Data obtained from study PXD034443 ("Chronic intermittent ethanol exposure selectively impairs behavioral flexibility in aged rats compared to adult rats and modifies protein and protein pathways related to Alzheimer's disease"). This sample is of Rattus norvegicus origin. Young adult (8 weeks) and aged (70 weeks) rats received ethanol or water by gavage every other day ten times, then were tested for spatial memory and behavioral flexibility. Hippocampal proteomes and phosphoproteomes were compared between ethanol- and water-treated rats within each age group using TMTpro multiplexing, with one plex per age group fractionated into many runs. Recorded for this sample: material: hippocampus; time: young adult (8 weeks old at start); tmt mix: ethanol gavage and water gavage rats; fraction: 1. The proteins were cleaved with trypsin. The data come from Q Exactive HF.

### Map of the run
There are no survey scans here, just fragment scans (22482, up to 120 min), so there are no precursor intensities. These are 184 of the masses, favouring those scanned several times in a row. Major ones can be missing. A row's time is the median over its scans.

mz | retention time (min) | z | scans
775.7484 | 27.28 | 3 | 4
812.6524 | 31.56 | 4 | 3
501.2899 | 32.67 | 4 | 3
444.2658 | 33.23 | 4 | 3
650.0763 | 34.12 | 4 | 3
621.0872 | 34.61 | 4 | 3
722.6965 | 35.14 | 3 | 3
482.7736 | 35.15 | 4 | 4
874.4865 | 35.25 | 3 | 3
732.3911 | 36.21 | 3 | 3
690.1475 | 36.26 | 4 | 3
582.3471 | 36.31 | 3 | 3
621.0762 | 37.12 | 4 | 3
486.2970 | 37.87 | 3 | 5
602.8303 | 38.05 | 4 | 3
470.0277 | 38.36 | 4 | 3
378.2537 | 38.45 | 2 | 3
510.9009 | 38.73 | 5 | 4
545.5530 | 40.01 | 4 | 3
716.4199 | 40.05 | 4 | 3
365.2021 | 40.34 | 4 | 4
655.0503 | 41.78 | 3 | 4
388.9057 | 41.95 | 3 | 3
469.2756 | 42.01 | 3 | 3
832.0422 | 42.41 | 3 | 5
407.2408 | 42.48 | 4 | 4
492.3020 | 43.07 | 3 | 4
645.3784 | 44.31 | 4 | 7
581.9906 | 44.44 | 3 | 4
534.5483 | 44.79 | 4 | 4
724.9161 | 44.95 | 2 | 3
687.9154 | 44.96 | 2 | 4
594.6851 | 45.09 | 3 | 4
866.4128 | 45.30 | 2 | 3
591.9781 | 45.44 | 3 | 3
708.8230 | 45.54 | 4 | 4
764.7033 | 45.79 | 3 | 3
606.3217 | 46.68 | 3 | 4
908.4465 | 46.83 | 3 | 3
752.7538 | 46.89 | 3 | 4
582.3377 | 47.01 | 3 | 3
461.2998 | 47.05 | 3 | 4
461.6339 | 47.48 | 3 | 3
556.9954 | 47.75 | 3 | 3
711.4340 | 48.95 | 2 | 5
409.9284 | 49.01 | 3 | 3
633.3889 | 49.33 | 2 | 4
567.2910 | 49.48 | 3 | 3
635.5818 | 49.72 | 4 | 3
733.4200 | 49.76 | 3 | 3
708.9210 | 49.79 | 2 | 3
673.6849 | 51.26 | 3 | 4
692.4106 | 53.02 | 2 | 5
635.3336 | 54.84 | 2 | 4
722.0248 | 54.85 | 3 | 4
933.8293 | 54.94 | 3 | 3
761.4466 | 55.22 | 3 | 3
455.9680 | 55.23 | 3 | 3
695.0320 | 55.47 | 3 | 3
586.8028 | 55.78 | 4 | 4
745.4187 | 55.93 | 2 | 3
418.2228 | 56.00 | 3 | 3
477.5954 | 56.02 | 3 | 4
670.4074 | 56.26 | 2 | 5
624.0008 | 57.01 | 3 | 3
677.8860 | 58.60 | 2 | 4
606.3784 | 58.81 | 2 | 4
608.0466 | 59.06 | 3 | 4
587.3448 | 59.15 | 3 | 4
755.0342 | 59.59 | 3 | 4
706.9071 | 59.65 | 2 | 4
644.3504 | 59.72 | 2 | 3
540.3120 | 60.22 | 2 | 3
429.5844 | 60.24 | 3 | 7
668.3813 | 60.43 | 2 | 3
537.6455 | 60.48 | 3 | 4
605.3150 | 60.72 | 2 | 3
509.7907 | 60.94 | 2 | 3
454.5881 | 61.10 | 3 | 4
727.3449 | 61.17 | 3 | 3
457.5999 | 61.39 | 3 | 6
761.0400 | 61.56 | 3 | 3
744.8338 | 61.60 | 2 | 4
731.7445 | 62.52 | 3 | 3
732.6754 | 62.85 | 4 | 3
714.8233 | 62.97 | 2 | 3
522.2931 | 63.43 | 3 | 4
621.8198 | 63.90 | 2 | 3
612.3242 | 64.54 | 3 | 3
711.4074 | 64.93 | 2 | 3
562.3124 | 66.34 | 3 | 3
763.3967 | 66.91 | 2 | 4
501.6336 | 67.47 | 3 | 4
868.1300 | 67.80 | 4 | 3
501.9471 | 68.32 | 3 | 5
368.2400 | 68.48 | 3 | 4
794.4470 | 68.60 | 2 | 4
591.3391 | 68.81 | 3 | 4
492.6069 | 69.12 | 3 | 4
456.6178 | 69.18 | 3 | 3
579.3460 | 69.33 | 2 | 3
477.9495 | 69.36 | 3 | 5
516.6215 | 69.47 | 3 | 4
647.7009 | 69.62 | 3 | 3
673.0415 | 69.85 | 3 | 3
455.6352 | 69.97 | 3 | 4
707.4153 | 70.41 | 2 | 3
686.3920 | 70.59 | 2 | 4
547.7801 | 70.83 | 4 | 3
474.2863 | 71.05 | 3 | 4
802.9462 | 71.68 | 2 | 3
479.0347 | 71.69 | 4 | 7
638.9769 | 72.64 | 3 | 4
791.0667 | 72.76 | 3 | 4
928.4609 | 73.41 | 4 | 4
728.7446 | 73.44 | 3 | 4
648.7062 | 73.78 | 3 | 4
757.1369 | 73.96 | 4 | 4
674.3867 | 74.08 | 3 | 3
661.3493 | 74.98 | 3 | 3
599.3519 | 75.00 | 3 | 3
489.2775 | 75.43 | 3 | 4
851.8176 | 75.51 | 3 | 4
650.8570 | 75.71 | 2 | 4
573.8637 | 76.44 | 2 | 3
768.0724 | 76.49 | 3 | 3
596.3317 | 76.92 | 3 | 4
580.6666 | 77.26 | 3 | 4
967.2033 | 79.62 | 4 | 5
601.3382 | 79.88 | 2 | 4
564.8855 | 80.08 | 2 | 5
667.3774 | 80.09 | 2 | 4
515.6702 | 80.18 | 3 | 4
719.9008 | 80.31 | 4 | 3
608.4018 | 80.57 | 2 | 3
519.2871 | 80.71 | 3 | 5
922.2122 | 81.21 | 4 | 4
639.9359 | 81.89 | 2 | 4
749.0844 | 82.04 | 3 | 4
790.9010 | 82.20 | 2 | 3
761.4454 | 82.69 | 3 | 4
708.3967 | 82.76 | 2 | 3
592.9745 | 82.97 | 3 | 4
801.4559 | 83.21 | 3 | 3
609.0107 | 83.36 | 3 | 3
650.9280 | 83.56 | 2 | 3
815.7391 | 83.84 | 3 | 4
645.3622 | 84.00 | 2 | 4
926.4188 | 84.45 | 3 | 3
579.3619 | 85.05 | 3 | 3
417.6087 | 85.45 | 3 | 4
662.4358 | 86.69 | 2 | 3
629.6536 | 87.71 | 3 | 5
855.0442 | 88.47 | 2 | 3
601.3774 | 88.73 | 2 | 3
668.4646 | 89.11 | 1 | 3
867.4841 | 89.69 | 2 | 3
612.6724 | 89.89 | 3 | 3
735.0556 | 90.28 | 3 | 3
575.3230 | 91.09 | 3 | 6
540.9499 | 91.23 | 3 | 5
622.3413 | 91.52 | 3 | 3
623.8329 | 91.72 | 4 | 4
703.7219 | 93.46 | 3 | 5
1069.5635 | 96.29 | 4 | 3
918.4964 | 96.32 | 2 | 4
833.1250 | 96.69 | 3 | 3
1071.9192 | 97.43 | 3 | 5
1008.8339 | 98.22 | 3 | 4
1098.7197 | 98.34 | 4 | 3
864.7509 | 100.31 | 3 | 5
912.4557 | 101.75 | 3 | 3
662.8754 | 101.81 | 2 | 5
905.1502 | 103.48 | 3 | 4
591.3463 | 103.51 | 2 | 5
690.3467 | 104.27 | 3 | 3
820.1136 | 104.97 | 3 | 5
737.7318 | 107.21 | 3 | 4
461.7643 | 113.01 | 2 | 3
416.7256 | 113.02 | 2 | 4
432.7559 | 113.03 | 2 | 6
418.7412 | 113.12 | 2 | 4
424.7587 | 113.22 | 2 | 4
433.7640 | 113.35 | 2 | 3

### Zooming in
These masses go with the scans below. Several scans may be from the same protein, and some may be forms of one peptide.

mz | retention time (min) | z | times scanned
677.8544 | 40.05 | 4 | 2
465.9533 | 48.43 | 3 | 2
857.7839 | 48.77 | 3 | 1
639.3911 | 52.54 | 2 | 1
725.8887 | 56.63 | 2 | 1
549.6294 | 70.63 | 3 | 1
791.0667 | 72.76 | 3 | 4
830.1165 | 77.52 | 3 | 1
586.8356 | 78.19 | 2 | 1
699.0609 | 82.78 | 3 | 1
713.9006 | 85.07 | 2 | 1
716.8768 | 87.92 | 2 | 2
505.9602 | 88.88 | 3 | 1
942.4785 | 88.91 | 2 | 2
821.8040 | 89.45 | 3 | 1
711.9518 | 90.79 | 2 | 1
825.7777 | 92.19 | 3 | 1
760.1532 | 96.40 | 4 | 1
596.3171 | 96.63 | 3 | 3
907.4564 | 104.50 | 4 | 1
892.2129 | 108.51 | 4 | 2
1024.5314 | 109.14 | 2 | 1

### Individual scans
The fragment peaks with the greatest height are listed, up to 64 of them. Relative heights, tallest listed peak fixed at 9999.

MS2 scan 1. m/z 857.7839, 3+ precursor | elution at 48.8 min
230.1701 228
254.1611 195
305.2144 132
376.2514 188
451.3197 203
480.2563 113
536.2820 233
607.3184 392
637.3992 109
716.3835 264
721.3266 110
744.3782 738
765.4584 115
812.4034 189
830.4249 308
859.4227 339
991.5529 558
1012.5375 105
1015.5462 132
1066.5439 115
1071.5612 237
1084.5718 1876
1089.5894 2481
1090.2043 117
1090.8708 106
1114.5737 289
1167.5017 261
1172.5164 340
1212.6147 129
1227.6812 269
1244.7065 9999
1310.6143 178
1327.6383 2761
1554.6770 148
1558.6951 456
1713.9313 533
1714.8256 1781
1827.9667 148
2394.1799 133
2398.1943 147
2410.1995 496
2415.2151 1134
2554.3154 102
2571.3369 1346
Proposed sequence: [+304.2071]-AC[+57.0215]AHNPTGVDPRPEQWK[+304.2071] (prob. 99%)
From: Aspartate aminotransferase, mitochondrial (Got2, P00507)
Annotation: [(1244.7065, "y7"), (1327.6383, "b10"), (2571.3369, "precursor"), (744.3782, "b4"), (991.5529, "y5"), (1713.9313, "y12"), (607.3184, "b3"), (830.4249, "b13-H2O 2+"), (1227.6812, "y7-NH3"), (716.3835, "a4"), (536.2820, "b2"), (451.3197, "y1"), (254.1611, "int. PR"), (376.2514, "b1"), (1310.6143, "b10-NH3"), (1827.9667, "y13"), (305.2144, "whole tag"), (1212.6147, "b9"), (765.4584, "y3"), (480.2563, "int. PRPE"), (637.3992, "y2")]

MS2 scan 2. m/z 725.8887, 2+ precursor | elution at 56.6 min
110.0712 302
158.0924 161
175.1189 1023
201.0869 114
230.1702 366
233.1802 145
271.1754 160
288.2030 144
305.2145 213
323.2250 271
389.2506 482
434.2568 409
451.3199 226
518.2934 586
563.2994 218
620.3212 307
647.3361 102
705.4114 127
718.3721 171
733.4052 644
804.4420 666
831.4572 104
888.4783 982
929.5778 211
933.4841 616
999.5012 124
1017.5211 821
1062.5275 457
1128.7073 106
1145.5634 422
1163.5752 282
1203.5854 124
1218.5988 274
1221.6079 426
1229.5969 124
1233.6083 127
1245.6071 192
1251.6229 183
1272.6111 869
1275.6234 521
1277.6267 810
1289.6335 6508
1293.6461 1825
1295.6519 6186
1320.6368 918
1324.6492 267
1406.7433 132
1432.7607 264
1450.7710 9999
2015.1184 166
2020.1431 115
Proposed sequence: [+304.2071]-EEGLAEETLR (prob. 99%)
From: WASH complex subunit 4 (Washc4, A0ABK0LHS6)
Annotation: [(1450.7710, "precursor"), (175.1189, "y1"), (888.4783, "y8"), (1017.5211, "y9"), (804.4420, "b5"), (733.4052, "b4"), (933.4841, "b6"), (518.2934, "y4"), (389.2506, "y3"), (1062.5275, "b7"), (1145.5634, "b8-H2O"), (434.2568, "b1"), (620.3212, "b3"), (1163.5752, "b8"), (563.2994, "b2"), (305.2145, "whole tag"), (718.3721, "y6"), (158.0924, "y1-NH3"), (271.1754, "y2-NH3"), (288.2030, "y2"), (705.4114, "a4"), (999.5012, "y9-H2O"), (831.4572, "y7"), (647.3361, "y5")]

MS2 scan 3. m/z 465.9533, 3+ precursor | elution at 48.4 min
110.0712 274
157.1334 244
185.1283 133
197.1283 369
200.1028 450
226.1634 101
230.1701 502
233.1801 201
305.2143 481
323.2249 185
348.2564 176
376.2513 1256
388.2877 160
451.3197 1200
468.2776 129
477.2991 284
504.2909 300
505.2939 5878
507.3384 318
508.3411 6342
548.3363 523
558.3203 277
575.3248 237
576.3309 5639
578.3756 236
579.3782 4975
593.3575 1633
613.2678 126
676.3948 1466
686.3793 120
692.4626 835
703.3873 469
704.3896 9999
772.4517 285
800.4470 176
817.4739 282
Proposed sequence: [+304.2071]-AEAQIAGK[+304.2071] (prob. 99%)
From: Aspartate aminotransferase, mitochondrial (Got2, P00507)
Annotation: [(704.3896, "b4"), (508.3411, "y2"), (505.2939, "b2"), (576.3309, "b3"), (579.3782, "y3"), (676.3948, "a4"), (376.2513, "b1"), (451.3197, "y1"), (692.4626, "y4"), (548.3363, "a3"), (305.2143, "whole tag"), (200.1028, "int. AQ"), (477.2991, "a2"), (817.4739, "b5"), (558.3203, "b3-H2O"), (157.1334, "int. IA-CO"), (348.2564, "a1"), (800.4470, "b5-NH3"), (185.1283, "int. IA"), (686.3793, "b4-H2O"), (226.1634, "y1 2+")]

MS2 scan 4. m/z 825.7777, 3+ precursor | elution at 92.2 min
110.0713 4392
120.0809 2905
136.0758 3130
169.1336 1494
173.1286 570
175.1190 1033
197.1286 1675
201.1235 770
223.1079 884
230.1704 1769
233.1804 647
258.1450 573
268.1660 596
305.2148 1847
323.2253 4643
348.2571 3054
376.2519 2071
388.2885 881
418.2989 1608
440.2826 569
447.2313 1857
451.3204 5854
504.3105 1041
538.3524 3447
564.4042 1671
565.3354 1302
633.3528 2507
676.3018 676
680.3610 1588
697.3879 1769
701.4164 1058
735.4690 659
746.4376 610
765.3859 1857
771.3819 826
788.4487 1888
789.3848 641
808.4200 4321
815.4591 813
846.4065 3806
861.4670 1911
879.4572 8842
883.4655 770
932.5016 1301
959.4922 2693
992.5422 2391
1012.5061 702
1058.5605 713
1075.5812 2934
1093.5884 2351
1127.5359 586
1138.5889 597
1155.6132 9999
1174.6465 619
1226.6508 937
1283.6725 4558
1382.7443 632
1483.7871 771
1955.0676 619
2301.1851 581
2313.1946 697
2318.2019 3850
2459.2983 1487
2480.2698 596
Proposed sequence: [+304.2071]-IM[+15.9949]DQAITVGAPVIGLNDSGGAR (prob. 99%)
From: Propionyl-CoA carboxylase beta chain, mitochondrial (Pccb, P07633)
Annotation: [(1155.6132, "y12"), (879.4572, "b5"), (1283.6725, "y14"), (808.4200, "b4"), (846.4065, "y9"), (1075.5812, "b7-H2O"), (959.4922, "y10"), (992.5422, "b6"), (1093.5884, "b7"), (447.2313, "y5"), (305.2148, "whole tag"), (197.1286, "int. PV"), (418.2989, "b1"), (680.3610, "b3"), (169.1336, "int. PV-CO"), (565.3354, "b2"), (175.1190, "y1"), (1226.6508, "y13"), (771.3819, "y8-H2O"), (815.4591, "b5-CH4SO"), (1483.7871, "y16"), (201.1235, "int. TV"), (1058.5605, "y11"), (676.3018, "y7"), (789.3848, "y8"), (1382.7443, "y15"), (1174.6465, "b8-H2O"), (1138.5889, "y12-NH3"), (268.1660, "int. APV"), (258.1450, "int. TVG"), (173.1286, "int. TV-CO")]

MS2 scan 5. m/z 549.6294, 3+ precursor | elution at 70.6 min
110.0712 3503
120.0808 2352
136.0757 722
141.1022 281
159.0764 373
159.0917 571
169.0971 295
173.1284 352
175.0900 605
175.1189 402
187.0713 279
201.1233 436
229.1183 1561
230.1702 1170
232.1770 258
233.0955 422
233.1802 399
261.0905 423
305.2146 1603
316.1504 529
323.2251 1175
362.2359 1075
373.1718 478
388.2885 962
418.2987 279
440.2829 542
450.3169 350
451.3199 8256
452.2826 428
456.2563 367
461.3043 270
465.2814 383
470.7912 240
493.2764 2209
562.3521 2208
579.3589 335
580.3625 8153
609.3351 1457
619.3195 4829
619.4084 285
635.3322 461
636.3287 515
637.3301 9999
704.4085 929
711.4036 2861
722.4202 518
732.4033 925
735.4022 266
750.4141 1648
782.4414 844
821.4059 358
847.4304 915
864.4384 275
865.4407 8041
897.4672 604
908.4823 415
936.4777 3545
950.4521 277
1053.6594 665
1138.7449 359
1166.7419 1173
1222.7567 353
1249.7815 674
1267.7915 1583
Proposed sequence: [+304.2071]-GMGSLDAMEK[+304.2071] (prob. 99%)
From: Inosine-5'-monophosphate dehydrogenase 1 (Impdh1, D3ZLZ7)
Annotation: [(637.3301, "b4"), (451.3199, "y1"), (580.3625, "y2"), (865.4407, "b6"), (619.3195, "b4-H2O"), (936.4777, "b7"), (711.4036, "y3"), (493.2764, "b2"), (562.3521, "y2-H2O"), (750.4141, "b5"), (305.2146, "whole tag"), (229.1183, "int. LD"), (609.3351, "a4"), (362.2359, "b1"), (732.4033, "b5-H2O"), (847.4304, "b6-H2O"), (782.4414, "y4"), (897.4672, "y5"), (316.1504, "int. SLD"), (722.4202, "a5"), (373.1718, "int. GSLD"), (201.1233, "int. SL"), (261.0905, "int. ME"), (233.0955, "int. ME-CO"), (908.4823, "a7"), (465.2814, "a2"), (159.0764, "int. DA-CO"), (173.1284, "int. SL-CO"), (187.0713, "int. DA")]

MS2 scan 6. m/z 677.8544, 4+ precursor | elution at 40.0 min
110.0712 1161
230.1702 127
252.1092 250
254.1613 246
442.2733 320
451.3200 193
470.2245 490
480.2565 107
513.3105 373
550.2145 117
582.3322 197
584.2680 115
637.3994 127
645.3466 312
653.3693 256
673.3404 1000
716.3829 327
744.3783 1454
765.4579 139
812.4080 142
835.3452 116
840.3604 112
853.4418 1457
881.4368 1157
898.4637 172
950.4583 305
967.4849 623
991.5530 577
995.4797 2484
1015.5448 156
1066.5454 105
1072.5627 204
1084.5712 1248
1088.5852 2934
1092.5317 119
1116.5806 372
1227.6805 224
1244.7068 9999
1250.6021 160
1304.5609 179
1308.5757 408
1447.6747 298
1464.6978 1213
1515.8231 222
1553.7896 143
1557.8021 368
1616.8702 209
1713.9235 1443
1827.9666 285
Compared with scan 1, the neutral mass is about 137.06 Da heavier. Shared peaks include that scan's y1, y2, y3, y5, y7, y12 and y13. Shifted by that mass: scan 1's b1 to 513.3105 (b2 here), b2 to 673.3404 (b3 here), b3 to 744.3783 (b4 here), b4 to 881.4368 (b5 here), b10 to 1464.6978 (b11 here).
Proposed sequence: [+304.2071]-HAC[+57.0215]AHNPTGVDPRPEQWK[+304.2071] (prob. 99%)
From: Aspartate aminotransferase, mitochondrial (Got2, P00507)
Annotation: [(1244.7068, "y7"), (995.4797, "b6"), (853.4418, "a5"), (744.3783, "b4"), (1713.9235, "y12"), (1464.6978, "b11"), (110.0712, "Imm-H"), (881.4368, "b5"), (673.3404, "b3"), (967.4849, "a6"), (991.5530, "y5"), (470.2245, "int. PTGVD"), (513.3105, "b2"), (716.3829, "a4"), (442.2733, "b1"), (645.3466, "a3"), (1447.6747, "b11-NH3"), (1827.9666, "y13"), (252.1092, "int. HN"), (254.1613, "int. PR"), (1227.6805, "y7-NH3"), (1515.8231, "y10"), (1616.8702, "y11"), (451.3200, "y1"), (1250.6021, "b9"), (765.4579, "y3"), (637.3994, "y2"), (1092.5317, "b7"), (480.2565, "int. PRPE")]

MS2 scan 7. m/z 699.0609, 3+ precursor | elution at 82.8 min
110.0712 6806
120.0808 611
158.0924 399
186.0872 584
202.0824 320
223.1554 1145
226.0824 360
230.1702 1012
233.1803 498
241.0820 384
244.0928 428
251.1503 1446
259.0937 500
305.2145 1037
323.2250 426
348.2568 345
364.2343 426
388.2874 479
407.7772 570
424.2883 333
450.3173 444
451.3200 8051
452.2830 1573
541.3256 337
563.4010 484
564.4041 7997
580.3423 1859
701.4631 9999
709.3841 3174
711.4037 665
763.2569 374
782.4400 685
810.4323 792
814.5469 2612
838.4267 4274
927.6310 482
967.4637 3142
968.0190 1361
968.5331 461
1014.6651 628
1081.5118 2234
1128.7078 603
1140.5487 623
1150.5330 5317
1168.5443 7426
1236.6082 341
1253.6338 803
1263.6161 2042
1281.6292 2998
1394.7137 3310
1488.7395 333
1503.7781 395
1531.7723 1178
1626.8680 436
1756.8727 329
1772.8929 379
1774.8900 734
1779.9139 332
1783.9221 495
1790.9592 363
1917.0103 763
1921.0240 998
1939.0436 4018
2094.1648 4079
Proposed sequence: [+304.2071]-FQEEENSLLHLK[+304.2071] (prob. 99%)
From: Serum paraoxonase/arylesterase 2 (Pon2, Q6AXM8)
Annotation: [(701.4631, "y3"), (451.3200, "y1"), (564.4041, "y2"), (1168.5443, "b7"), (110.0712, "Imm-H"), (1150.5330, "b7-H2O"), (838.4267, "b4"), (1394.7137, "b9"), (709.3841, "b3"), (967.4637, "b5"), (1281.6292, "b8"), (814.5469, "y4"), (1081.5118, "b6"), (1263.6161, "b8-H2O"), (580.3423, "b2"), (452.2830, "b1"), (251.1503, "int. LH"), (1531.7723, "b10"), (223.1554, "int. LH-CO"), (305.2145, "whole tag"), (1253.6338, "a8"), (810.4323, "a4"), (1014.6651, "y6"), (1140.5487, "a7"), (120.0808, "Imm-F"), (1128.7078, "y7"), (407.7772, "y4 2+"), (259.0937, "int. EE"), (927.6310, "y5"), (244.0928, "int. EN"), (364.2343, "int. LLH"), (1503.7781, "a10"), (241.0820, "int. EE-H2O"), (226.0824, "int. EN-H2O"), (424.2883, "a1"), (202.0824, "int. NS")]

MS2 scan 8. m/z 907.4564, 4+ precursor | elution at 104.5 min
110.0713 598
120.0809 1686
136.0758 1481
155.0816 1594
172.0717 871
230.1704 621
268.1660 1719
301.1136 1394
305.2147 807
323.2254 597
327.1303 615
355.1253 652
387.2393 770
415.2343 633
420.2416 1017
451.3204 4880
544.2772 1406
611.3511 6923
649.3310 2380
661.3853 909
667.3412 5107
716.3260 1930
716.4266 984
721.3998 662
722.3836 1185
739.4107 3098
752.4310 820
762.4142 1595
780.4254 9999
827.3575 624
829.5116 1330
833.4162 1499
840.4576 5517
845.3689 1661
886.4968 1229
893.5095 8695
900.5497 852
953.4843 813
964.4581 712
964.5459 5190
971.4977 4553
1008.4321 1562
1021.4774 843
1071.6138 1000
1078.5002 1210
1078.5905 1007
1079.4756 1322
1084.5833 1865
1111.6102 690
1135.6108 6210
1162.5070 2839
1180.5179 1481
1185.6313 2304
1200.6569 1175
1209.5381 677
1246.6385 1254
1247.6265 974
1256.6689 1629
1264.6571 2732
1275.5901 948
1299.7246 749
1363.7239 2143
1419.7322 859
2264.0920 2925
Proposed sequence: [+304.2071]-M[+15.9949]NTLLANGEVPGLFEGDEYATLMTQC[+57.0215]K[+304.2071] (prob. 99%)
From: Cytoplasmic dynein 1 heavy chain 1 (Dync1h1, P38650)
Annotation: [(780.4254, "b4"), (893.5095, "b5"), (611.3511, "y2"), (1135.6108, "b8"), (840.4576, "y4"), (964.5459, "b6"), (667.3412, "b3"), (451.3204, "y1"), (971.4977, "y5"), (739.4107, "y3"), (2264.0920, "y17"), (1264.6571, "b9"), (649.3310, "b3-H2O"), (1185.6313, "y7"), (1363.7239, "b10"), (1084.5833, "y6"), (268.1660, "int. PGL"), (120.0809, "Imm-F"), (1256.6689, "y8"), (762.4142, "b4-H2O"), (155.0816, "int. PG"), (136.0758, "Imm-Y"), (544.2772, "int. PGLFE"), (301.1136, "int. NGE"), (829.5116, "b5-CH4SO"), (1246.6385, "b9-H2O"), (722.3836, "y3-NH3"), (1200.6569, "b9-CH4SO"), (1078.5905, "b7"), (1071.6138, "b8-CH4SO"), (716.4266, "b4-CH4SO"), (1247.6265, "b9-NH3"), (172.0717, "int. NG"), (1419.7322, "y9"), (900.5497, "b6-CH4SO"), (752.4310, "a4"), (953.4843, "y5-H2O"), (305.2147, "whole tag"), (1299.7246, "b10-CH4SO"), (721.3998, "y3-H2O"), (415.2343, "int. PGLF")]

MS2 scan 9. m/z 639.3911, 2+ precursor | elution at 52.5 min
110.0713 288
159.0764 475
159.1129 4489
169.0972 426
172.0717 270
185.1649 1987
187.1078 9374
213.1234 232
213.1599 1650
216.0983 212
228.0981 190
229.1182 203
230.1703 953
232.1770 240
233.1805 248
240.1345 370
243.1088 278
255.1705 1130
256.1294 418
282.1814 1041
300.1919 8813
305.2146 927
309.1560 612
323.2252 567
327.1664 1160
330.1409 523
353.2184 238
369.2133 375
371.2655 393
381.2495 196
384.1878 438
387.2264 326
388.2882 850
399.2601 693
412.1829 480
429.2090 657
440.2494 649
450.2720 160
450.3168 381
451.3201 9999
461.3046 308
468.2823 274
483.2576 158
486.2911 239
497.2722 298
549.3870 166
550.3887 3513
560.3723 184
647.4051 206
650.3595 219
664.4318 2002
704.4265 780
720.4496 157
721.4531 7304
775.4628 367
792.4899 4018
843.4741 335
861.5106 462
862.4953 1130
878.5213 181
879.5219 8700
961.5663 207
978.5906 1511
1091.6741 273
Proposed sequence: SVLVSAGNVK[+304.2071] (prob. 99%)
From: a variant or close relative of Cytoplasmic dynein 1 heavy chain 1 (Dync1h1, P38650)
Annotation: [(451.3201, "y1"), (187.1078, "b2"), (300.1919, "b3"), (879.5219, "y6"), (721.4531, "y4"), (159.1129, "a2"), (792.4899, "y5"), (550.3887, "y2"), (664.4318, "y3"), (185.1649, "int. VL-CO"), (213.1599, "int. VL"), (978.5906, "y7"), (862.4953, "y6-NH3"), (282.1814, "b3-H2O"), (305.2146, "whole tag"), (704.4265, "y4-NH3"), (399.2601, "b4"), (330.1409, "int. SAGN"), (159.0764, "int. SA"), (861.5106, "y6-H2O"), (169.0972, "b2-H2O"), (371.2655, "a4"), (775.4628, "y5-NH3"), (243.1088, "int. AGN"), (468.2823, "b5-H2O"), (1091.6741, "y8"), (172.0717, "int. GN"), (486.2911, "b5"), (216.0983, "int. SAG"), (961.5663, "y7-NH3"), (647.4051, "y3-NH3"), (381.2495, "b4-H2O")]

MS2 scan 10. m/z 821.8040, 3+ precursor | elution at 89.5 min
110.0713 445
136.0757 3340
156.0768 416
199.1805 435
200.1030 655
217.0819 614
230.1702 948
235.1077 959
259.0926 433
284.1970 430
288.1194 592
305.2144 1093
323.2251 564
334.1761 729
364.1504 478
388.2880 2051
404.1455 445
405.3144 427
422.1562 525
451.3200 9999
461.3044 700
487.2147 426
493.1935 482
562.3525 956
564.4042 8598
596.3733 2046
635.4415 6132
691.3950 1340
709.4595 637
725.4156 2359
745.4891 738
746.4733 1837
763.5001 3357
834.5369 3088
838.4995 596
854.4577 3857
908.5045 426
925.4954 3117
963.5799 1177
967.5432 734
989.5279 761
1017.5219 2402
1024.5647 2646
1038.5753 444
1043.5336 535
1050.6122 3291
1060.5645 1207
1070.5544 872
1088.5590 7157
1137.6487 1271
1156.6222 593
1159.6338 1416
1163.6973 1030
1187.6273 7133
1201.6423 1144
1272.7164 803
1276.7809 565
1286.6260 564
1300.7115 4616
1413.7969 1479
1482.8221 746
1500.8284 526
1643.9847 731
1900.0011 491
Proposed sequence: YK[+304.2071]EEYAVLISEAQAIK[+304.2071] (prob. 99%)
From: Cytoplasmic dynein 1 heavy chain 1 (Dync1h1, P38650)
Annotation: [(451.3200, "y1"), (564.4042, "y2"), (1088.5590, "b6"), (1187.6273, "b7"), (635.4415, "y3"), (1300.7115, "b8"), (854.4577, "b4"), (763.5001, "y4"), (136.0757, "Imm-Y"), (1050.6122, "y7"), (834.5369, "y5"), (1017.5219, "b5"), (725.4156, "b3"), (596.3733, "b2"), (746.4733, "y4-NH3"), (1413.7969, "b9"), (1159.6338, "a7"), (691.3950, "int. K[+304.2071]EE"), (1060.5645, "a6"), (963.5799, "y6"), (305.2144, "whole tag"), (1163.6973, "y8"), (235.1077, "int. YA"), (562.3525, "int. K[+304.2071]E"), (1070.5544, "b6-H2O"), (1272.7164, "a8"), (989.5279, "a5"), (1482.8221, "b10-H2O"), (745.4891, "y4-H2O"), (334.1761, "int. YAV"), (200.1030, "int. AQ"), (217.0819, "int. SE"), (288.1194, "int. SEA"), (1276.7809, "y9"), (1500.8284, "b10"), (422.1562, "int. EEY"), (1900.0011, "b14"), (493.1935, "int. EEYA"), (364.1504, "int. EYA"), (404.1455, "int. EEY-H2O"), (259.0926, "int. EE"), (284.1970, "int. AVL")]

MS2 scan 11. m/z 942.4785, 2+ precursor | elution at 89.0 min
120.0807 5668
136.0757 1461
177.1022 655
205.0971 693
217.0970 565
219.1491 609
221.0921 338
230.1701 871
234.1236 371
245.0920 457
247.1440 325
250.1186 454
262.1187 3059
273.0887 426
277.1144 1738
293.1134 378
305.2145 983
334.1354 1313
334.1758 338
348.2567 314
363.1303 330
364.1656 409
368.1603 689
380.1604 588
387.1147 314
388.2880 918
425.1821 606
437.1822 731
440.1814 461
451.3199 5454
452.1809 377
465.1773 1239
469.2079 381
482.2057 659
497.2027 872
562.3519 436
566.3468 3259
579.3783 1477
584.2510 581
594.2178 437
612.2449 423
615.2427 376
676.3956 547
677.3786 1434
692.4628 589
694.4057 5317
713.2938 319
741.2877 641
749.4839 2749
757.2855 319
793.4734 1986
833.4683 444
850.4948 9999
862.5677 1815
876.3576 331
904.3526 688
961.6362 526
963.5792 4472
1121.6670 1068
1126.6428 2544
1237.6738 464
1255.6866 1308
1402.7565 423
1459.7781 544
Proposed sequence: FNYGFEYLGVQDK[+304.2071] (prob. 99%)
From: Cytoplasmic dynein 1 heavy chain 1 (Dync1h1, P38650)
Annotation: [(850.4948, "y5"), (120.0807, "Imm-F"), (451.3199, "y1"), (694.4057, "y3"), (963.5792, "y6"), (566.3468, "y2"), (262.1187, "b2"), (1126.6428, "y7"), (793.4734, "y4"), (136.0757, "Imm-Y"), (677.3786, "y3-NH3"), (1255.6866, "y8"), (465.1773, "b4-NH3"), (305.2145, "whole tag"), (497.2027, "int. YGFE"), (205.0971, "int. GF"), (368.1603, "int. YGF"), (904.3526, "b7-NH3"), (482.2057, "b4"), (177.1022, "int. GF-CO"), (741.2877, "b6-NH3"), (425.1821, "b3"), (676.3956, "y3-H2O"), (1459.7781, "y10"), (1237.6738, "y8-H2O"), (440.1814, "int. FEY"), (245.0920, "b2-NH3"), (833.4683, "y5-NH3"), (1402.7565, "y9"), (612.2449, "b5-NH3"), (293.1134, "int. EY"), (234.1236, "a2"), (221.0921, "int. YG"), (334.1758, "int. YLG")]

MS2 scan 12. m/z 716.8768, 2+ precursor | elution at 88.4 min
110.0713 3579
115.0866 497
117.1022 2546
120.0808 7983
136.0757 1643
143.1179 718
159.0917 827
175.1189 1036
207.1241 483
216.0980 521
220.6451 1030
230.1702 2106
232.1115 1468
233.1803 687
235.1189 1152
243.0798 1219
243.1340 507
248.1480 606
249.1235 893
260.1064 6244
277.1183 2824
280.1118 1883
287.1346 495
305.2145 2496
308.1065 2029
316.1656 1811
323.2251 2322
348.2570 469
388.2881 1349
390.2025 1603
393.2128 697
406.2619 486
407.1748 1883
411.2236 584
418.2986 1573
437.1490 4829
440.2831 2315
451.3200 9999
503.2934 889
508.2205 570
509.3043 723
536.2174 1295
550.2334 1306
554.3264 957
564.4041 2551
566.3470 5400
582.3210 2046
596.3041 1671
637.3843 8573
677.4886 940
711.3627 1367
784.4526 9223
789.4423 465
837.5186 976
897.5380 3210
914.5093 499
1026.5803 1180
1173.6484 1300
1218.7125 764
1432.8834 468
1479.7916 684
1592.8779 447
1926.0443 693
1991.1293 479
Proposed sequence: VC[+57.0215]FELFADK[+304.2071] (prob. 99%)
From: Peptidyl-prolyl cis-trans isomerase A (Ppia, P10111)
Annotation: [(451.3200, "y1"), (784.4526, "y4"), (637.3843, "y3"), (120.0808, "Imm-F"), (260.1064, "b2"), (566.3470, "y2"), (437.1490, "int. C[+57.0215]FE"), (897.5380, "y5"), (277.1183, "int. FE"), (305.2145, "whole tag"), (308.1065, "int. C[+57.0215]F"), (280.1118, "int. C[+57.0215]F-CO"), (407.1748, "b3"), (390.2025, "int. FEL"), (232.1115, "a2"), (550.2334, "int. C[+57.0215]FEL"), (1173.6484, "y7"), (536.2174, "b4"), (1026.5803, "y6"), (249.1235, "int. FE-CO"), (508.2205, "a4"), (243.1340, "int. EL")]

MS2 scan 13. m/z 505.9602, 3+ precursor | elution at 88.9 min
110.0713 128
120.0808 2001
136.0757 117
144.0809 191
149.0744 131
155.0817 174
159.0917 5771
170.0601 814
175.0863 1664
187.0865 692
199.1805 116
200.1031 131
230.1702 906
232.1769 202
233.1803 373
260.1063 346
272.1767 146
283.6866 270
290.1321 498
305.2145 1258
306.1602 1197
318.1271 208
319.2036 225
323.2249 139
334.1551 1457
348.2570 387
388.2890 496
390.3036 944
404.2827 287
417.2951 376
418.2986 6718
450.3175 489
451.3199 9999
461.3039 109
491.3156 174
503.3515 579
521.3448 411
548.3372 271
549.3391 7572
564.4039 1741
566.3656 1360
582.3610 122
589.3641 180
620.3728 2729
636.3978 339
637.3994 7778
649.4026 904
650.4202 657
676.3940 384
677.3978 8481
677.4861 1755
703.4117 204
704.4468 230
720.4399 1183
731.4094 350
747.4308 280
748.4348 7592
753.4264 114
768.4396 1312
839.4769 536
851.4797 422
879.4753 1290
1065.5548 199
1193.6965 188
Proposed sequence: [+304.2071]-LMQAMWK[+304.2071] (prob. 99%)
From: Calcium uptake protein 1, mitochondrial (Micu1, Q6P6Q9)
Annotation: [(451.3199, "y1"), (677.3978, "b3"), (637.3994, "y2"), (748.4348, "b4"), (549.3391, "b2"), (418.2986, "b1"), (159.0917, "Imm-W"), (620.3728, "y2-NH3"), (768.4396, "y3"), (879.4753, "b5"), (305.2145, "whole tag"), (720.4399, "a4"), (390.3036, "a1"), (649.4026, "a3"), (839.4769, "y4"), (290.1321, "int. MW-CO"), (851.4797, "a5"), (521.3448, "a2"), (731.4094, "b4-NH3"), (260.1063, "int. MQ"), (319.2036, "y2 2+"), (318.1271, "int. MW"), (1065.5548, "b6"), (200.1031, "int. QA")]

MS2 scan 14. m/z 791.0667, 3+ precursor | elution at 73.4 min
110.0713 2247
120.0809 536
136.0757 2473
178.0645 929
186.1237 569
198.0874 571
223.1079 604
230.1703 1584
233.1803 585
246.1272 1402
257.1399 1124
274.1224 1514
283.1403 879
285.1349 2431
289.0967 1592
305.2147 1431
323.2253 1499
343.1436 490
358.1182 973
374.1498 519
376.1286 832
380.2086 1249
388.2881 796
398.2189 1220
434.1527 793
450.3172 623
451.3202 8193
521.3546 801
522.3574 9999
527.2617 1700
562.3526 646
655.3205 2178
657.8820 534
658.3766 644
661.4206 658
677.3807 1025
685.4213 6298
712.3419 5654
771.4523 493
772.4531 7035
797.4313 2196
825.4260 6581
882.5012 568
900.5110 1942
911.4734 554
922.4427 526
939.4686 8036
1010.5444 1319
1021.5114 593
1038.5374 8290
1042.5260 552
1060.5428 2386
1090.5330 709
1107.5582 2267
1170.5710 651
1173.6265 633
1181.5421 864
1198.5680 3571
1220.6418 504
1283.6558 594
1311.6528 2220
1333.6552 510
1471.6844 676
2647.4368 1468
Proposed sequence: HFIEQGINVC[+57.0215]LC[+57.0215]QSYAK[+304.2071] (prob. 99%)
From: Aspartate aminotransferase, mitochondrial (Got2, P00507)
Annotation: [(522.3574, "y2"), (1038.5374, "b9"), (451.3202, "y1"), (939.4686, "b8"), (772.4531, "y4"), (825.4260, "b7"), (685.4213, "y3"), (712.3419, "b6"), (1198.5680, "b10"), (136.0757, "Imm-Y"), (285.1349, "b2"), (1060.5428, "y6"), (110.0713, "Imm-H"), (1311.6528, "b11"), (797.4313, "a7"), (655.3205, "b5"), (900.5110, "y5"), (527.2617, "b4"), (289.0967, "int. C[+57.0215]Q"), (274.1224, "int. C[+57.0215]L"), (305.2147, "whole tag"), (246.1272, "int. C[+57.0215]L-CO"), (1010.5444, "a9"), (380.2086, "b3-H2O"), (398.2189, "b3"), (257.1399, "a2"), (358.1182, "int. C[+57.0215]QS-H2O"), (1181.5421, "b10-NH3"), (376.1286, "int. C[+57.0215]QS"), (434.1527, "int. C[+57.0215]LC[+57.0215]"), (1471.6844, "b12"), (1170.5710, "a10"), (1173.6265, "y7"), (1283.6558, "a11"), (1021.5114, "b9-NH3"), (882.5012, "y5-H2O"), (911.4734, "a8"), (1042.5260, "y6-H2O"), (120.0809, "Imm-F"), (922.4427, "b8-NH3"), (374.1498, "int. NVC[+57.0215]"), (1333.6552, "y8")]

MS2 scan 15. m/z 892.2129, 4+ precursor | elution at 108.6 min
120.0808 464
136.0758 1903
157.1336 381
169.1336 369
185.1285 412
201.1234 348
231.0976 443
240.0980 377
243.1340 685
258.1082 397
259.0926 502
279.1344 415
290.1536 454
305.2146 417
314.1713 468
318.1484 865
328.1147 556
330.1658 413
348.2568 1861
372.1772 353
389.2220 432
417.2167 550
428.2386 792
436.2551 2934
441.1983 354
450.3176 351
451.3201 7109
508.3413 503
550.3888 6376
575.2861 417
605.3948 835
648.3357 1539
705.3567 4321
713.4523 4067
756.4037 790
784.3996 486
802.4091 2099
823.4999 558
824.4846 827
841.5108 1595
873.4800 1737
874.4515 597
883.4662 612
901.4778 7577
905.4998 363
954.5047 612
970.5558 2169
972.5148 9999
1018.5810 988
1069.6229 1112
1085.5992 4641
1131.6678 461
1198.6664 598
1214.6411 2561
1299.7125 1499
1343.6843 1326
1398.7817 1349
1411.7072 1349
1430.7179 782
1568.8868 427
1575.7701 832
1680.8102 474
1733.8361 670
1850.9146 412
Proposed sequence: [+304.2071]-MPDGPVALEESYSAVM[+15.9949]GIVTEVEQYVK[+304.2071] (prob. 99%)
From: a variant or close relative of Cytoplasmic dynein 1 heavy chain 1 (Dync1h1, P38650)
Annotation: [(972.5148, "b7"), (901.4778, "b6"), (451.3201, "y1"), (550.3888, "y2"), (1085.5992, "b8"), (705.3567, "b4"), (713.4523, "y3"), (436.2551, "b1"), (1214.6411, "b9"), (970.5558, "y5"), (802.4091, "b5"), (136.0758, "Imm-Y"), (873.4800, "a6"), (841.5108, "y4"), (648.3357, "b3"), (1299.7125, "y8"), (1398.7817, "y9"), (1343.6843, "b10"), (1069.6229, "y6"), (318.1484, "int. AVM[+15.9949]"), (1575.7701, "b12-H2O"), (824.4846, "y4-NH3"), (1430.7179, "b11"), (243.1340, "int. LE"), (1733.8361, "b14-H2O"), (954.5047, "b7-H2O"), (883.4662, "b6-H2O"), (1198.6664, "y7"), (823.4999, "y4-H2O"), (417.2167, "int. VM[+15.9949]GI"), (259.0926, "int. EE"), (784.3996, "b5-H2O"), (1680.8102, "b13"), (314.1713, "int. ALE"), (231.0976, "int. TE"), (1568.8868, "y11"), (305.2146, "whole tag"), (330.1658, "int. VTE"), (185.1285, "int. AL"), (1850.9146, "b15"), (258.1082, "int. EQ"), (157.1336, "int. AL-CO"), (240.0980, "int. EQ-H2O"), (372.1772, "int. LEE"), (201.1234, "int. VT")]

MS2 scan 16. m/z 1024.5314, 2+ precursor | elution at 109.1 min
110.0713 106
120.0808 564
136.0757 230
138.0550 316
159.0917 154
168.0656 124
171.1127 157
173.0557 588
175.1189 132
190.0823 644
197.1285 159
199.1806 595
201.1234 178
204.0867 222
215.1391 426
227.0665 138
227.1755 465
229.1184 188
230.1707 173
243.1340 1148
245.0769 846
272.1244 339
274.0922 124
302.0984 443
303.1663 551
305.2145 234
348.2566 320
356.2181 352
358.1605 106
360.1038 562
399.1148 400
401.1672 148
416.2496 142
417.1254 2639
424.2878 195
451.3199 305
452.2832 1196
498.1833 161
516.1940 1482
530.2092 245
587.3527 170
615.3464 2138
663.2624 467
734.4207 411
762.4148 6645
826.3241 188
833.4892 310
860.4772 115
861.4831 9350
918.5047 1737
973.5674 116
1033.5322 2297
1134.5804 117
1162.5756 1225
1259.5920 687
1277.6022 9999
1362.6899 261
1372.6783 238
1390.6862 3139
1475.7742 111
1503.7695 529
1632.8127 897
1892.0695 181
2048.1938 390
Proposed sequence: [+304.2071]-FYFVGDEDLLEIIGN (prob. 99%)
From: Cytoplasmic dynein 1 heavy chain 1 (Dync1h1, P38650)
Annotation: [(1277.6022, "b8"), (861.4831, "b4"), (762.4148, "b3"), (1390.6862, "b9"), (417.1254, "int. GDED"), (1033.5322, "b6"), (615.3464, "b2"), (918.5047, "b5"), (1162.5756, "b7"), (452.2832, "b1"), (243.1340, "int. LE"), (1632.8127, "b11"), (245.0769, "int. DE"), (1259.5920, "b8-H2O"), (190.0823, "y2"), (199.1806, "int. LL-CO"), (173.0557, "y2-NH3"), (120.0808, "Imm-F"), (360.1038, "int. DED"), (303.1663, "y3"), (1503.7695, "b10"), (227.1755, "int. LL"), (302.0984, "int. GDE"), (215.1391, "int. LE-CO"), (734.4207, "a3"), (356.2181, "int. LLE"), (272.1244, "int. VGD"), (833.4892, "a4"), (1362.6899, "a9"), (1372.6783, "b9-H2O"), (305.2145, "whole tag"), (136.0757, "Imm-Y"), (424.2878, "a1"), (229.1184, "int. DL"), (201.1234, "int. DL-CO"), (587.3527, "a2"), (171.1127, "int. IG"), (401.1672, "int. VGDE"), (416.2496, "y4"), (227.0665, "int. DE-H2O"), (1134.5804, "a7"), (1475.7742, "a10"), (358.1605, "int. EDL")]

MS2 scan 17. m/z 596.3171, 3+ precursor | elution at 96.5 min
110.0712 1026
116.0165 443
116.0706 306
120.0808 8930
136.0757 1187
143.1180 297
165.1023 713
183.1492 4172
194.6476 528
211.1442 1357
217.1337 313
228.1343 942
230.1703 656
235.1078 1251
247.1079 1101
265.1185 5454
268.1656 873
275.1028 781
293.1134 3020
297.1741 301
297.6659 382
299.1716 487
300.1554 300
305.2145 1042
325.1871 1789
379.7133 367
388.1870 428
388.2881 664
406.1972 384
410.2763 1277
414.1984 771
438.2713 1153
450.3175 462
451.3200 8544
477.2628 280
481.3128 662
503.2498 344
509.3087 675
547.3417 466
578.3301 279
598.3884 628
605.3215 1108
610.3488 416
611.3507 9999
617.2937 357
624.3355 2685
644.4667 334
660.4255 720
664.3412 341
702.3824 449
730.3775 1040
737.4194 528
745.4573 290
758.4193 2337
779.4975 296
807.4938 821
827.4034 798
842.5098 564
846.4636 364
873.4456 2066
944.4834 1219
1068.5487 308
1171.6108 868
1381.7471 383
Proposed sequence: EYLPIGGLADFC[+57.0215]K[+304.2071] (prob. 99%)
From: Aspartate aminotransferase, mitochondrial (Got2, P00507)
Annotation: [(611.3507, "y2"), (120.0808, "Imm-F"), (451.3200, "y1"), (265.1185, "a2"), (183.1492, "int. LP-CO"), (293.1134, "b2"), (758.4193, "y3"), (873.4456, "y4"), (325.1871, "int. PIGG"), (211.1442, "int. LP"), (944.4834, "y5"), (136.0757, "Imm-Y"), (438.2713, "int. PIGGL"), (305.2145, "whole tag"), (730.3775, "b7"), (228.1343, "int. IGG"), (268.1656, "int. PIG"), (1171.6108, "y8"), (275.1028, "b2-H2O"), (509.3087, "int. PIGGLA"), (299.1716, "int. GGLA"), (702.3824, "a7"), (388.1870, "b3-H2O"), (406.1972, "b3"), (1381.7471, "y10"), (297.6659, "y2-NH3 2+"), (379.7133, "y3 2+"), (503.2498, "b4"), (300.1554, "int. LAD")]

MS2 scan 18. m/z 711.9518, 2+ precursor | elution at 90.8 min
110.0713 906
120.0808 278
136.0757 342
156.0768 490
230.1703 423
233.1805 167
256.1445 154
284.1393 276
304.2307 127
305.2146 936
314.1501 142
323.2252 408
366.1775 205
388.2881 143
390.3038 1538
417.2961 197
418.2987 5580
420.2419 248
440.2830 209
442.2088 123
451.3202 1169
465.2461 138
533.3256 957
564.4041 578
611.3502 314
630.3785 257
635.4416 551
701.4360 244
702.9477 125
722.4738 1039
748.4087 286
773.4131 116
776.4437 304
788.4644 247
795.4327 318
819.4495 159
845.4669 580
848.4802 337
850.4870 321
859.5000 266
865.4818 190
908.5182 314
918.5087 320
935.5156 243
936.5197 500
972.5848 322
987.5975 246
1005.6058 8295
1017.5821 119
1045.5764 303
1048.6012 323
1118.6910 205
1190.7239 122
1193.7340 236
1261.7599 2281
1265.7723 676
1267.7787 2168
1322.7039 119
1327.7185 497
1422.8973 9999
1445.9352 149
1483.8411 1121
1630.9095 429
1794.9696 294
Proposed sequence: [+304.2071]-IPWSALK[+304.2071] (prob. 98%)
From: Cytoplasmic dynein 1 heavy chain 1 (Dync1h1, P38650)
Annotation: [(1422.8973, "precursor"), (1005.6058, "y6"), (418.2987, "b1"), (390.3038, "a1"), (451.3202, "y1"), (722.4738, "y4"), (305.2146, "whole tag"), (564.4041, "y2"), (635.4416, "y3"), (972.5848, "b6"), (859.5000, "b5"), (788.4644, "b4"), (987.5975, "y6-H2O"), (701.4360, "b3"), (702.9477, "precursor-H2O 2+"), (442.2088, "int. PWSA")]

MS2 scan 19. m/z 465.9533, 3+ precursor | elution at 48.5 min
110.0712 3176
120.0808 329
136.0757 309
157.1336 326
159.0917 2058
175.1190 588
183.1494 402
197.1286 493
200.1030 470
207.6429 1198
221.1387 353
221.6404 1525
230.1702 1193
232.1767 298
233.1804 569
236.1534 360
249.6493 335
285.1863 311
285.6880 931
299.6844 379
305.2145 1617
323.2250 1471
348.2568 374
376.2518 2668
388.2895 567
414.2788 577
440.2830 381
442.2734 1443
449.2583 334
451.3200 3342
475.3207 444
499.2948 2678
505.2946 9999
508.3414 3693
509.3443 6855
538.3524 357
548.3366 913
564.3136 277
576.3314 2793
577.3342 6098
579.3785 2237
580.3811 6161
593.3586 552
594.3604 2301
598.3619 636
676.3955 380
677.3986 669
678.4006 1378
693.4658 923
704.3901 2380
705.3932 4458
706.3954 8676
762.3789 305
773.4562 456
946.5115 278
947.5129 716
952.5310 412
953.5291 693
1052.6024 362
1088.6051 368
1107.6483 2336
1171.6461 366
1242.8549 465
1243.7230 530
The same precursor as scan 3 and at about the same time. The peaks in common include that scan's b1, b2, b3, b4, y1, y2 and y3.
Proposed sequence: [+304.2071]-AEAQIAGK[+304.2071] (prob. 99%)
From: Aspartate aminotransferase, mitochondrial (Got2, P00507)
Annotation: [(505.2946, "b2"), (508.3414, "y2"), (451.3200, "y1"), (576.3314, "b3"), (376.2518, "b1"), (704.3901, "b4"), (579.3785, "y3"), (305.2145, "whole tag"), (548.3366, "a3"), (676.3955, "a4"), (348.2568, "a1")]

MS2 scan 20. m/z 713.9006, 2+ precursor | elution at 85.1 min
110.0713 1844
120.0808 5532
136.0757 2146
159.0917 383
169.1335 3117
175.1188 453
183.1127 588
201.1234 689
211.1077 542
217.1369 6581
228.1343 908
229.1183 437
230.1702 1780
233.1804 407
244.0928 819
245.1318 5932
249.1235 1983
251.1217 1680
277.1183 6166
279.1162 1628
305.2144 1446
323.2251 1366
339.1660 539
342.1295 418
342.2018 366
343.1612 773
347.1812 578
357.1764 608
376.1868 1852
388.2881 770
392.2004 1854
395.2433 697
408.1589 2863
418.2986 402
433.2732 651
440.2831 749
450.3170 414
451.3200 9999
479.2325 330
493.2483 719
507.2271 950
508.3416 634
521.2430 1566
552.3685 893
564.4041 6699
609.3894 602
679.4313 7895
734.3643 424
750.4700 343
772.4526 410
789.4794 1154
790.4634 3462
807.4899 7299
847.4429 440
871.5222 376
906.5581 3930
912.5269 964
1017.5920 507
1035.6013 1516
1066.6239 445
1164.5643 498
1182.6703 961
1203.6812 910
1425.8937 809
Proposed sequence: IMFEVQDLK[+304.2071] (prob. 99%)
From: Cytoplasmic dynein 1 heavy chain 1 (Dync1h1, P38650)
Annotation: [(451.3200, "y1"), (679.4313, "y3"), (807.4899, "y4"), (564.4041, "y2"), (217.1369, "a2"), (277.1183, "int. FE"), (245.1318, "b2"), (120.0808, "Imm-F"), (906.5581, "y5"), (790.4634, "y4-NH3"), (408.1589, "int. MFE"), (249.1235, "int. FE-CO"), (392.2004, "b3"), (376.1868, "int. FEV"), (251.1217, "int. MF-CO"), (279.1162, "int. MF"), (521.2430, "b4"), (1035.6013, "y6"), (305.2144, "whole tag"), (789.4794, "y4-H2O"), (1182.6703, "y7"), (507.2271, "int. MFEV"), (228.1343, "int. VQ"), (244.0928, "int. QD"), (343.1612, "int. VQD"), (493.2483, "a4"), (395.2433, "y4-H2O 2+"), (201.1234, "int. EV-CO"), (357.1764, "int. EVQ"), (211.1077, "int. EV-H2O"), (339.1660, "int. EVQ-H2O"), (1017.5920, "y6-H2O"), (229.1183, "int. EV")]

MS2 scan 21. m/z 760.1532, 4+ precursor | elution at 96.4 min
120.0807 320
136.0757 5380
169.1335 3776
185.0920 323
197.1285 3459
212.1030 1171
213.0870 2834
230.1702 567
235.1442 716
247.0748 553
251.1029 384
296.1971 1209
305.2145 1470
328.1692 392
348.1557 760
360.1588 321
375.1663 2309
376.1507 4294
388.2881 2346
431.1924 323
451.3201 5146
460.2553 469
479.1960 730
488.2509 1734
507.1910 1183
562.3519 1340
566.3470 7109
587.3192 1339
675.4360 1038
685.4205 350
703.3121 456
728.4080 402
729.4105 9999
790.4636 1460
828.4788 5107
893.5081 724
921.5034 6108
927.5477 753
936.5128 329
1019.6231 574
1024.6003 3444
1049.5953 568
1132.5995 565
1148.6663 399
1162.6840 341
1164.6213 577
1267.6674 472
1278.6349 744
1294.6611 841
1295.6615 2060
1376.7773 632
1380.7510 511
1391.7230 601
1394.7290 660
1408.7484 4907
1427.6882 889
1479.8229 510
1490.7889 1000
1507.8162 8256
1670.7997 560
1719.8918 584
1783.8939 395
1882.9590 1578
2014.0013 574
Proposed sequence: MDLEK[+304.2071]PNYIVPDYMPVVYDK[+304.2071] (prob. 99%)
From: Cytoplasmic dynein 1 heavy chain 1 (Dync1h1, P38650)
Annotation: [(729.4105, "y3"), (1507.8162, "b10"), (566.3470, "y2"), (921.5034, "b5"), (136.0757, "Imm-Y"), (451.3201, "y1"), (828.4788, "y4"), (1408.7484, "b9"), (376.1507, "int. PDY"), (169.1335, "int. VP-CO"), (197.1285, "int. VP"), (1024.6003, "y6"), (213.0870, "int. PD"), (375.1663, "int. PNY"), (1295.6615, "b8"), (488.2509, "int. PNYI"), (1882.9590, "b13"), (305.2145, "whole tag"), (790.4636, "int. DLEK[+304.2071]"), (562.3519, "int. EK[+304.2071]"), (587.3192, "int. PNYIV"), (296.1971, "int. PVV"), (507.1910, "int. PDYM"), (212.1030, "int. PN"), (675.4360, "int. LEK[+304.2071]"), (1490.7889, "b10-NH3"), (927.5477, "y5"), (1278.6349, "b8-NH3"), (893.5081, "a5"), (1391.7230, "b9-NH3"), (1719.8918, "b12"), (2014.0013, "b14"), (1132.5995, "b7"), (247.0748, "b2"), (1380.7510, "a9"), (1479.8229, "a10"), (1267.6674, "a8"), (703.3121, "int. PDYMPV"), (328.1692, "int. MPV"), (185.0920, "int. PD-CO"), (360.1588, "b3")]

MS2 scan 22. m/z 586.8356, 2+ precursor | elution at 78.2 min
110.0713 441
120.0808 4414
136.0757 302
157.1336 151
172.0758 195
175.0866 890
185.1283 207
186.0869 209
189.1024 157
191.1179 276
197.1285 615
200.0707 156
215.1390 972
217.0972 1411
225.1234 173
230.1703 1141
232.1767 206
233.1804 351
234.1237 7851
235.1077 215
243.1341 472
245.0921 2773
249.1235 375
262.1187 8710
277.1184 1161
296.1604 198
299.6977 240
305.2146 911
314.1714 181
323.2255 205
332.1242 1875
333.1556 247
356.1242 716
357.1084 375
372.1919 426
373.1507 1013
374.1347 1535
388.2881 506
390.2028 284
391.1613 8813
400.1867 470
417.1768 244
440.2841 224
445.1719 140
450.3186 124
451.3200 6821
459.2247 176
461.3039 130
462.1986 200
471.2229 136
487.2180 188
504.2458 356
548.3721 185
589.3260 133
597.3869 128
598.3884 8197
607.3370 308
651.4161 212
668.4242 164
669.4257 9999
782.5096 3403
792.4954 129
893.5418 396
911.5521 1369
Proposed sequence: NFEIAFK[+304.2071] (prob. 98%)
From: Calcium uptake protein 1, mitochondrial (Micu1, Q6P6Q9)
Annotation: [(669.4257, "y3"), (391.1613, "b3"), (262.1187, "b2"), (598.3884, "y2"), (234.1237, "a2"), (451.3200, "y1"), (120.0808, "Imm-F"), (782.5096, "y4"), (245.0921, "b2-NH3"), (374.1347, "b3-NH3"), (911.5521, "y5"), (277.1184, "int. FE"), (373.1507, "b3-H2O"), (215.1390, "int. EI-CO"), (305.2146, "whole tag"), (243.1341, "int. EI"), (372.1919, "int. FEI-H2O"), (893.5418, "y5-H2O"), (249.1235, "int. FE-CO"), (504.2458, "b4"), (390.2028, "int. FEI"), (651.4161, "y3-H2O"), (185.1283, "int. IA"), (296.1604, "int. EIA-H2O"), (487.2180, "b4-NH3"), (314.1714, "int. EIA"), (225.1234, "int. EI-H2O"), (157.1336, "int. IA-CO")]

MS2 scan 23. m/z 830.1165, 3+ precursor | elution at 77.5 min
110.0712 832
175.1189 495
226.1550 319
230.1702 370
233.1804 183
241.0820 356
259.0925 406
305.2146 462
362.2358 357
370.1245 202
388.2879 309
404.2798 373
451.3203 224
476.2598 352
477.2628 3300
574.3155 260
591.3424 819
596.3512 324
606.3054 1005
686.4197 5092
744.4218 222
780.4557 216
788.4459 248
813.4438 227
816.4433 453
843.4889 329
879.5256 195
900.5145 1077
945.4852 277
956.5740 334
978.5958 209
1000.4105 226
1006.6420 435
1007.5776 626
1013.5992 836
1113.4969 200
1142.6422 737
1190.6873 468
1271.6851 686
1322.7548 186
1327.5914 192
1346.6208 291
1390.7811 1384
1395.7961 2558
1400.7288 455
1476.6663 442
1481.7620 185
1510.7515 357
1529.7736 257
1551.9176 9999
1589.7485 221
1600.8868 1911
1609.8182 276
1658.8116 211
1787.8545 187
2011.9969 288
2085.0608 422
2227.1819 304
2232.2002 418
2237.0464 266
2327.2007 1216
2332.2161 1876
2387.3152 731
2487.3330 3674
Proposed sequence: [+304.2071]-VGAFTVVC[+57.0215]K[+100.0160]DAEEAK[+304.2071]R (prob. 35%)
From: Aspartate aminotransferase, mitochondrial (Got2, P00507), if the peptide is right
Annotation: [(1007.5776, "y6"), (175.1189, "y1"), (305.2146, "whole tag"), (2085.0608, "y15"), (404.2798, "b1"), (1510.7515, "y9"), (1609.8182, "y10"), (780.4557, "b5"), (978.5958, "b7"), (879.5256, "b6"), (1481.7620, "b10")]

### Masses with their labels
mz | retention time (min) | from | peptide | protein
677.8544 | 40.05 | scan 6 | [+304.2071]-HAC[+57.0215]AHNPTGVDPRPEQWK[+304.2071] | Got2
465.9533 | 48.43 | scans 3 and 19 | [+304.2071]-AEAQIAGK[+304.2071] | Got2
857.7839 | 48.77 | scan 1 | [+304.2071]-AC[+57.0215]AHNPTGVDPRPEQWK[+304.2071] | Got2
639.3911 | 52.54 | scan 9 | SVLVSAGNVK[+304.2071] | a variant or close relative of Dync1h1
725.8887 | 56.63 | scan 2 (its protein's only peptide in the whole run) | [+304.2071]-EEGLAEETLR | Washc4 (rests on one peptide)
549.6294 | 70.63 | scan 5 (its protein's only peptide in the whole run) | [+304.2071]-GMGSLDAMEK[+304.2071] | Impdh1 (rests on one peptide)
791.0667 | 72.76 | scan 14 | HFIEQGINVC[+57.0215]LC[+57.0215]QSYAK[+304.2071] | Got2
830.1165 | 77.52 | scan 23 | [+304.2071]-VGAFTVVC[+57.0215]K[+100.0160]DAEEAK[+304.2071]R (only a guess) | Got2, if the peptide is right
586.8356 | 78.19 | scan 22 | NFEIAFK[+304.2071] | Micu1
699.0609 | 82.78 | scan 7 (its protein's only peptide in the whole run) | [+304.2071]-FQEEENSLLHLK[+304.2071] | Pon2 (rests on one peptide)
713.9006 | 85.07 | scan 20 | IMFEVQDLK[+304.2071] | Dync1h1
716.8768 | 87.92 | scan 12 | VC[+57.0215]FELFADK[+304.2071] | Ppia
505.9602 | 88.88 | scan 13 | [+304.2071]-LMQAMWK[+304.2071] | Micu1
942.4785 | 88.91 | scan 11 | FNYGFEYLGVQDK[+304.2071] | Dync1h1
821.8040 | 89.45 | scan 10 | YK[+304.2071]EEYAVLISEAQAIK[+304.2071] | Dync1h1
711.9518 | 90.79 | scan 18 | [+304.2071]-IPWSALK[+304.2071] | Dync1h1
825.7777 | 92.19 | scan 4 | [+304.2071]-IM[+15.9949]DQAITVGAPVIGLNDSGGAR | Pccb
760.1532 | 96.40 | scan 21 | MDLEK[+304.2071]PNYIVPDYMPVVYDK[+304.2071] | Dync1h1
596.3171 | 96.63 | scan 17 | EYLPIGGLADFC[+57.0215]K[+304.2071] | Got2
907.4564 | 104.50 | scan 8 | [+304.2071]-M[+15.9949]NTLLANGEVPGLFEGDEYATLMTQC[+57.0215]K[+304.2071] | Dync1h1
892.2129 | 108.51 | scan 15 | [+304.2071]-MPDGPVALEESYSAVM[+15.9949]GIVTEVEQYVK[+304.2071] | a variant or close relative of Dync1h1
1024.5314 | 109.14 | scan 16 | [+304.2071]-FYFVGDEDLLEIIGN | Dync1h1

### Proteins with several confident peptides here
- Scans 1, 3, 6, 14, 17 and 19: 5 peptides of Aspartate aminotransferase, mitochondrial (Got2, P00507). These scans cover residues 83-90, 95-107, 210-227 and 263-279 of its 430 residues. Scan 23 may belong here too.
- Scans 8, 9, 10, 11, 15, 16, 18, 20 and 21: 9 peptides of Cytoplasmic dynein 1 heavy chain 1 (Dync1h1, P38650) or of its close relatives.
- Scans 13 and 22: 2 peptides of Calcium uptake protein 1, mitochondrial (Micu1, Q6P6Q9). These scans cover residues 224-230 and 458-464 of its 477 residues.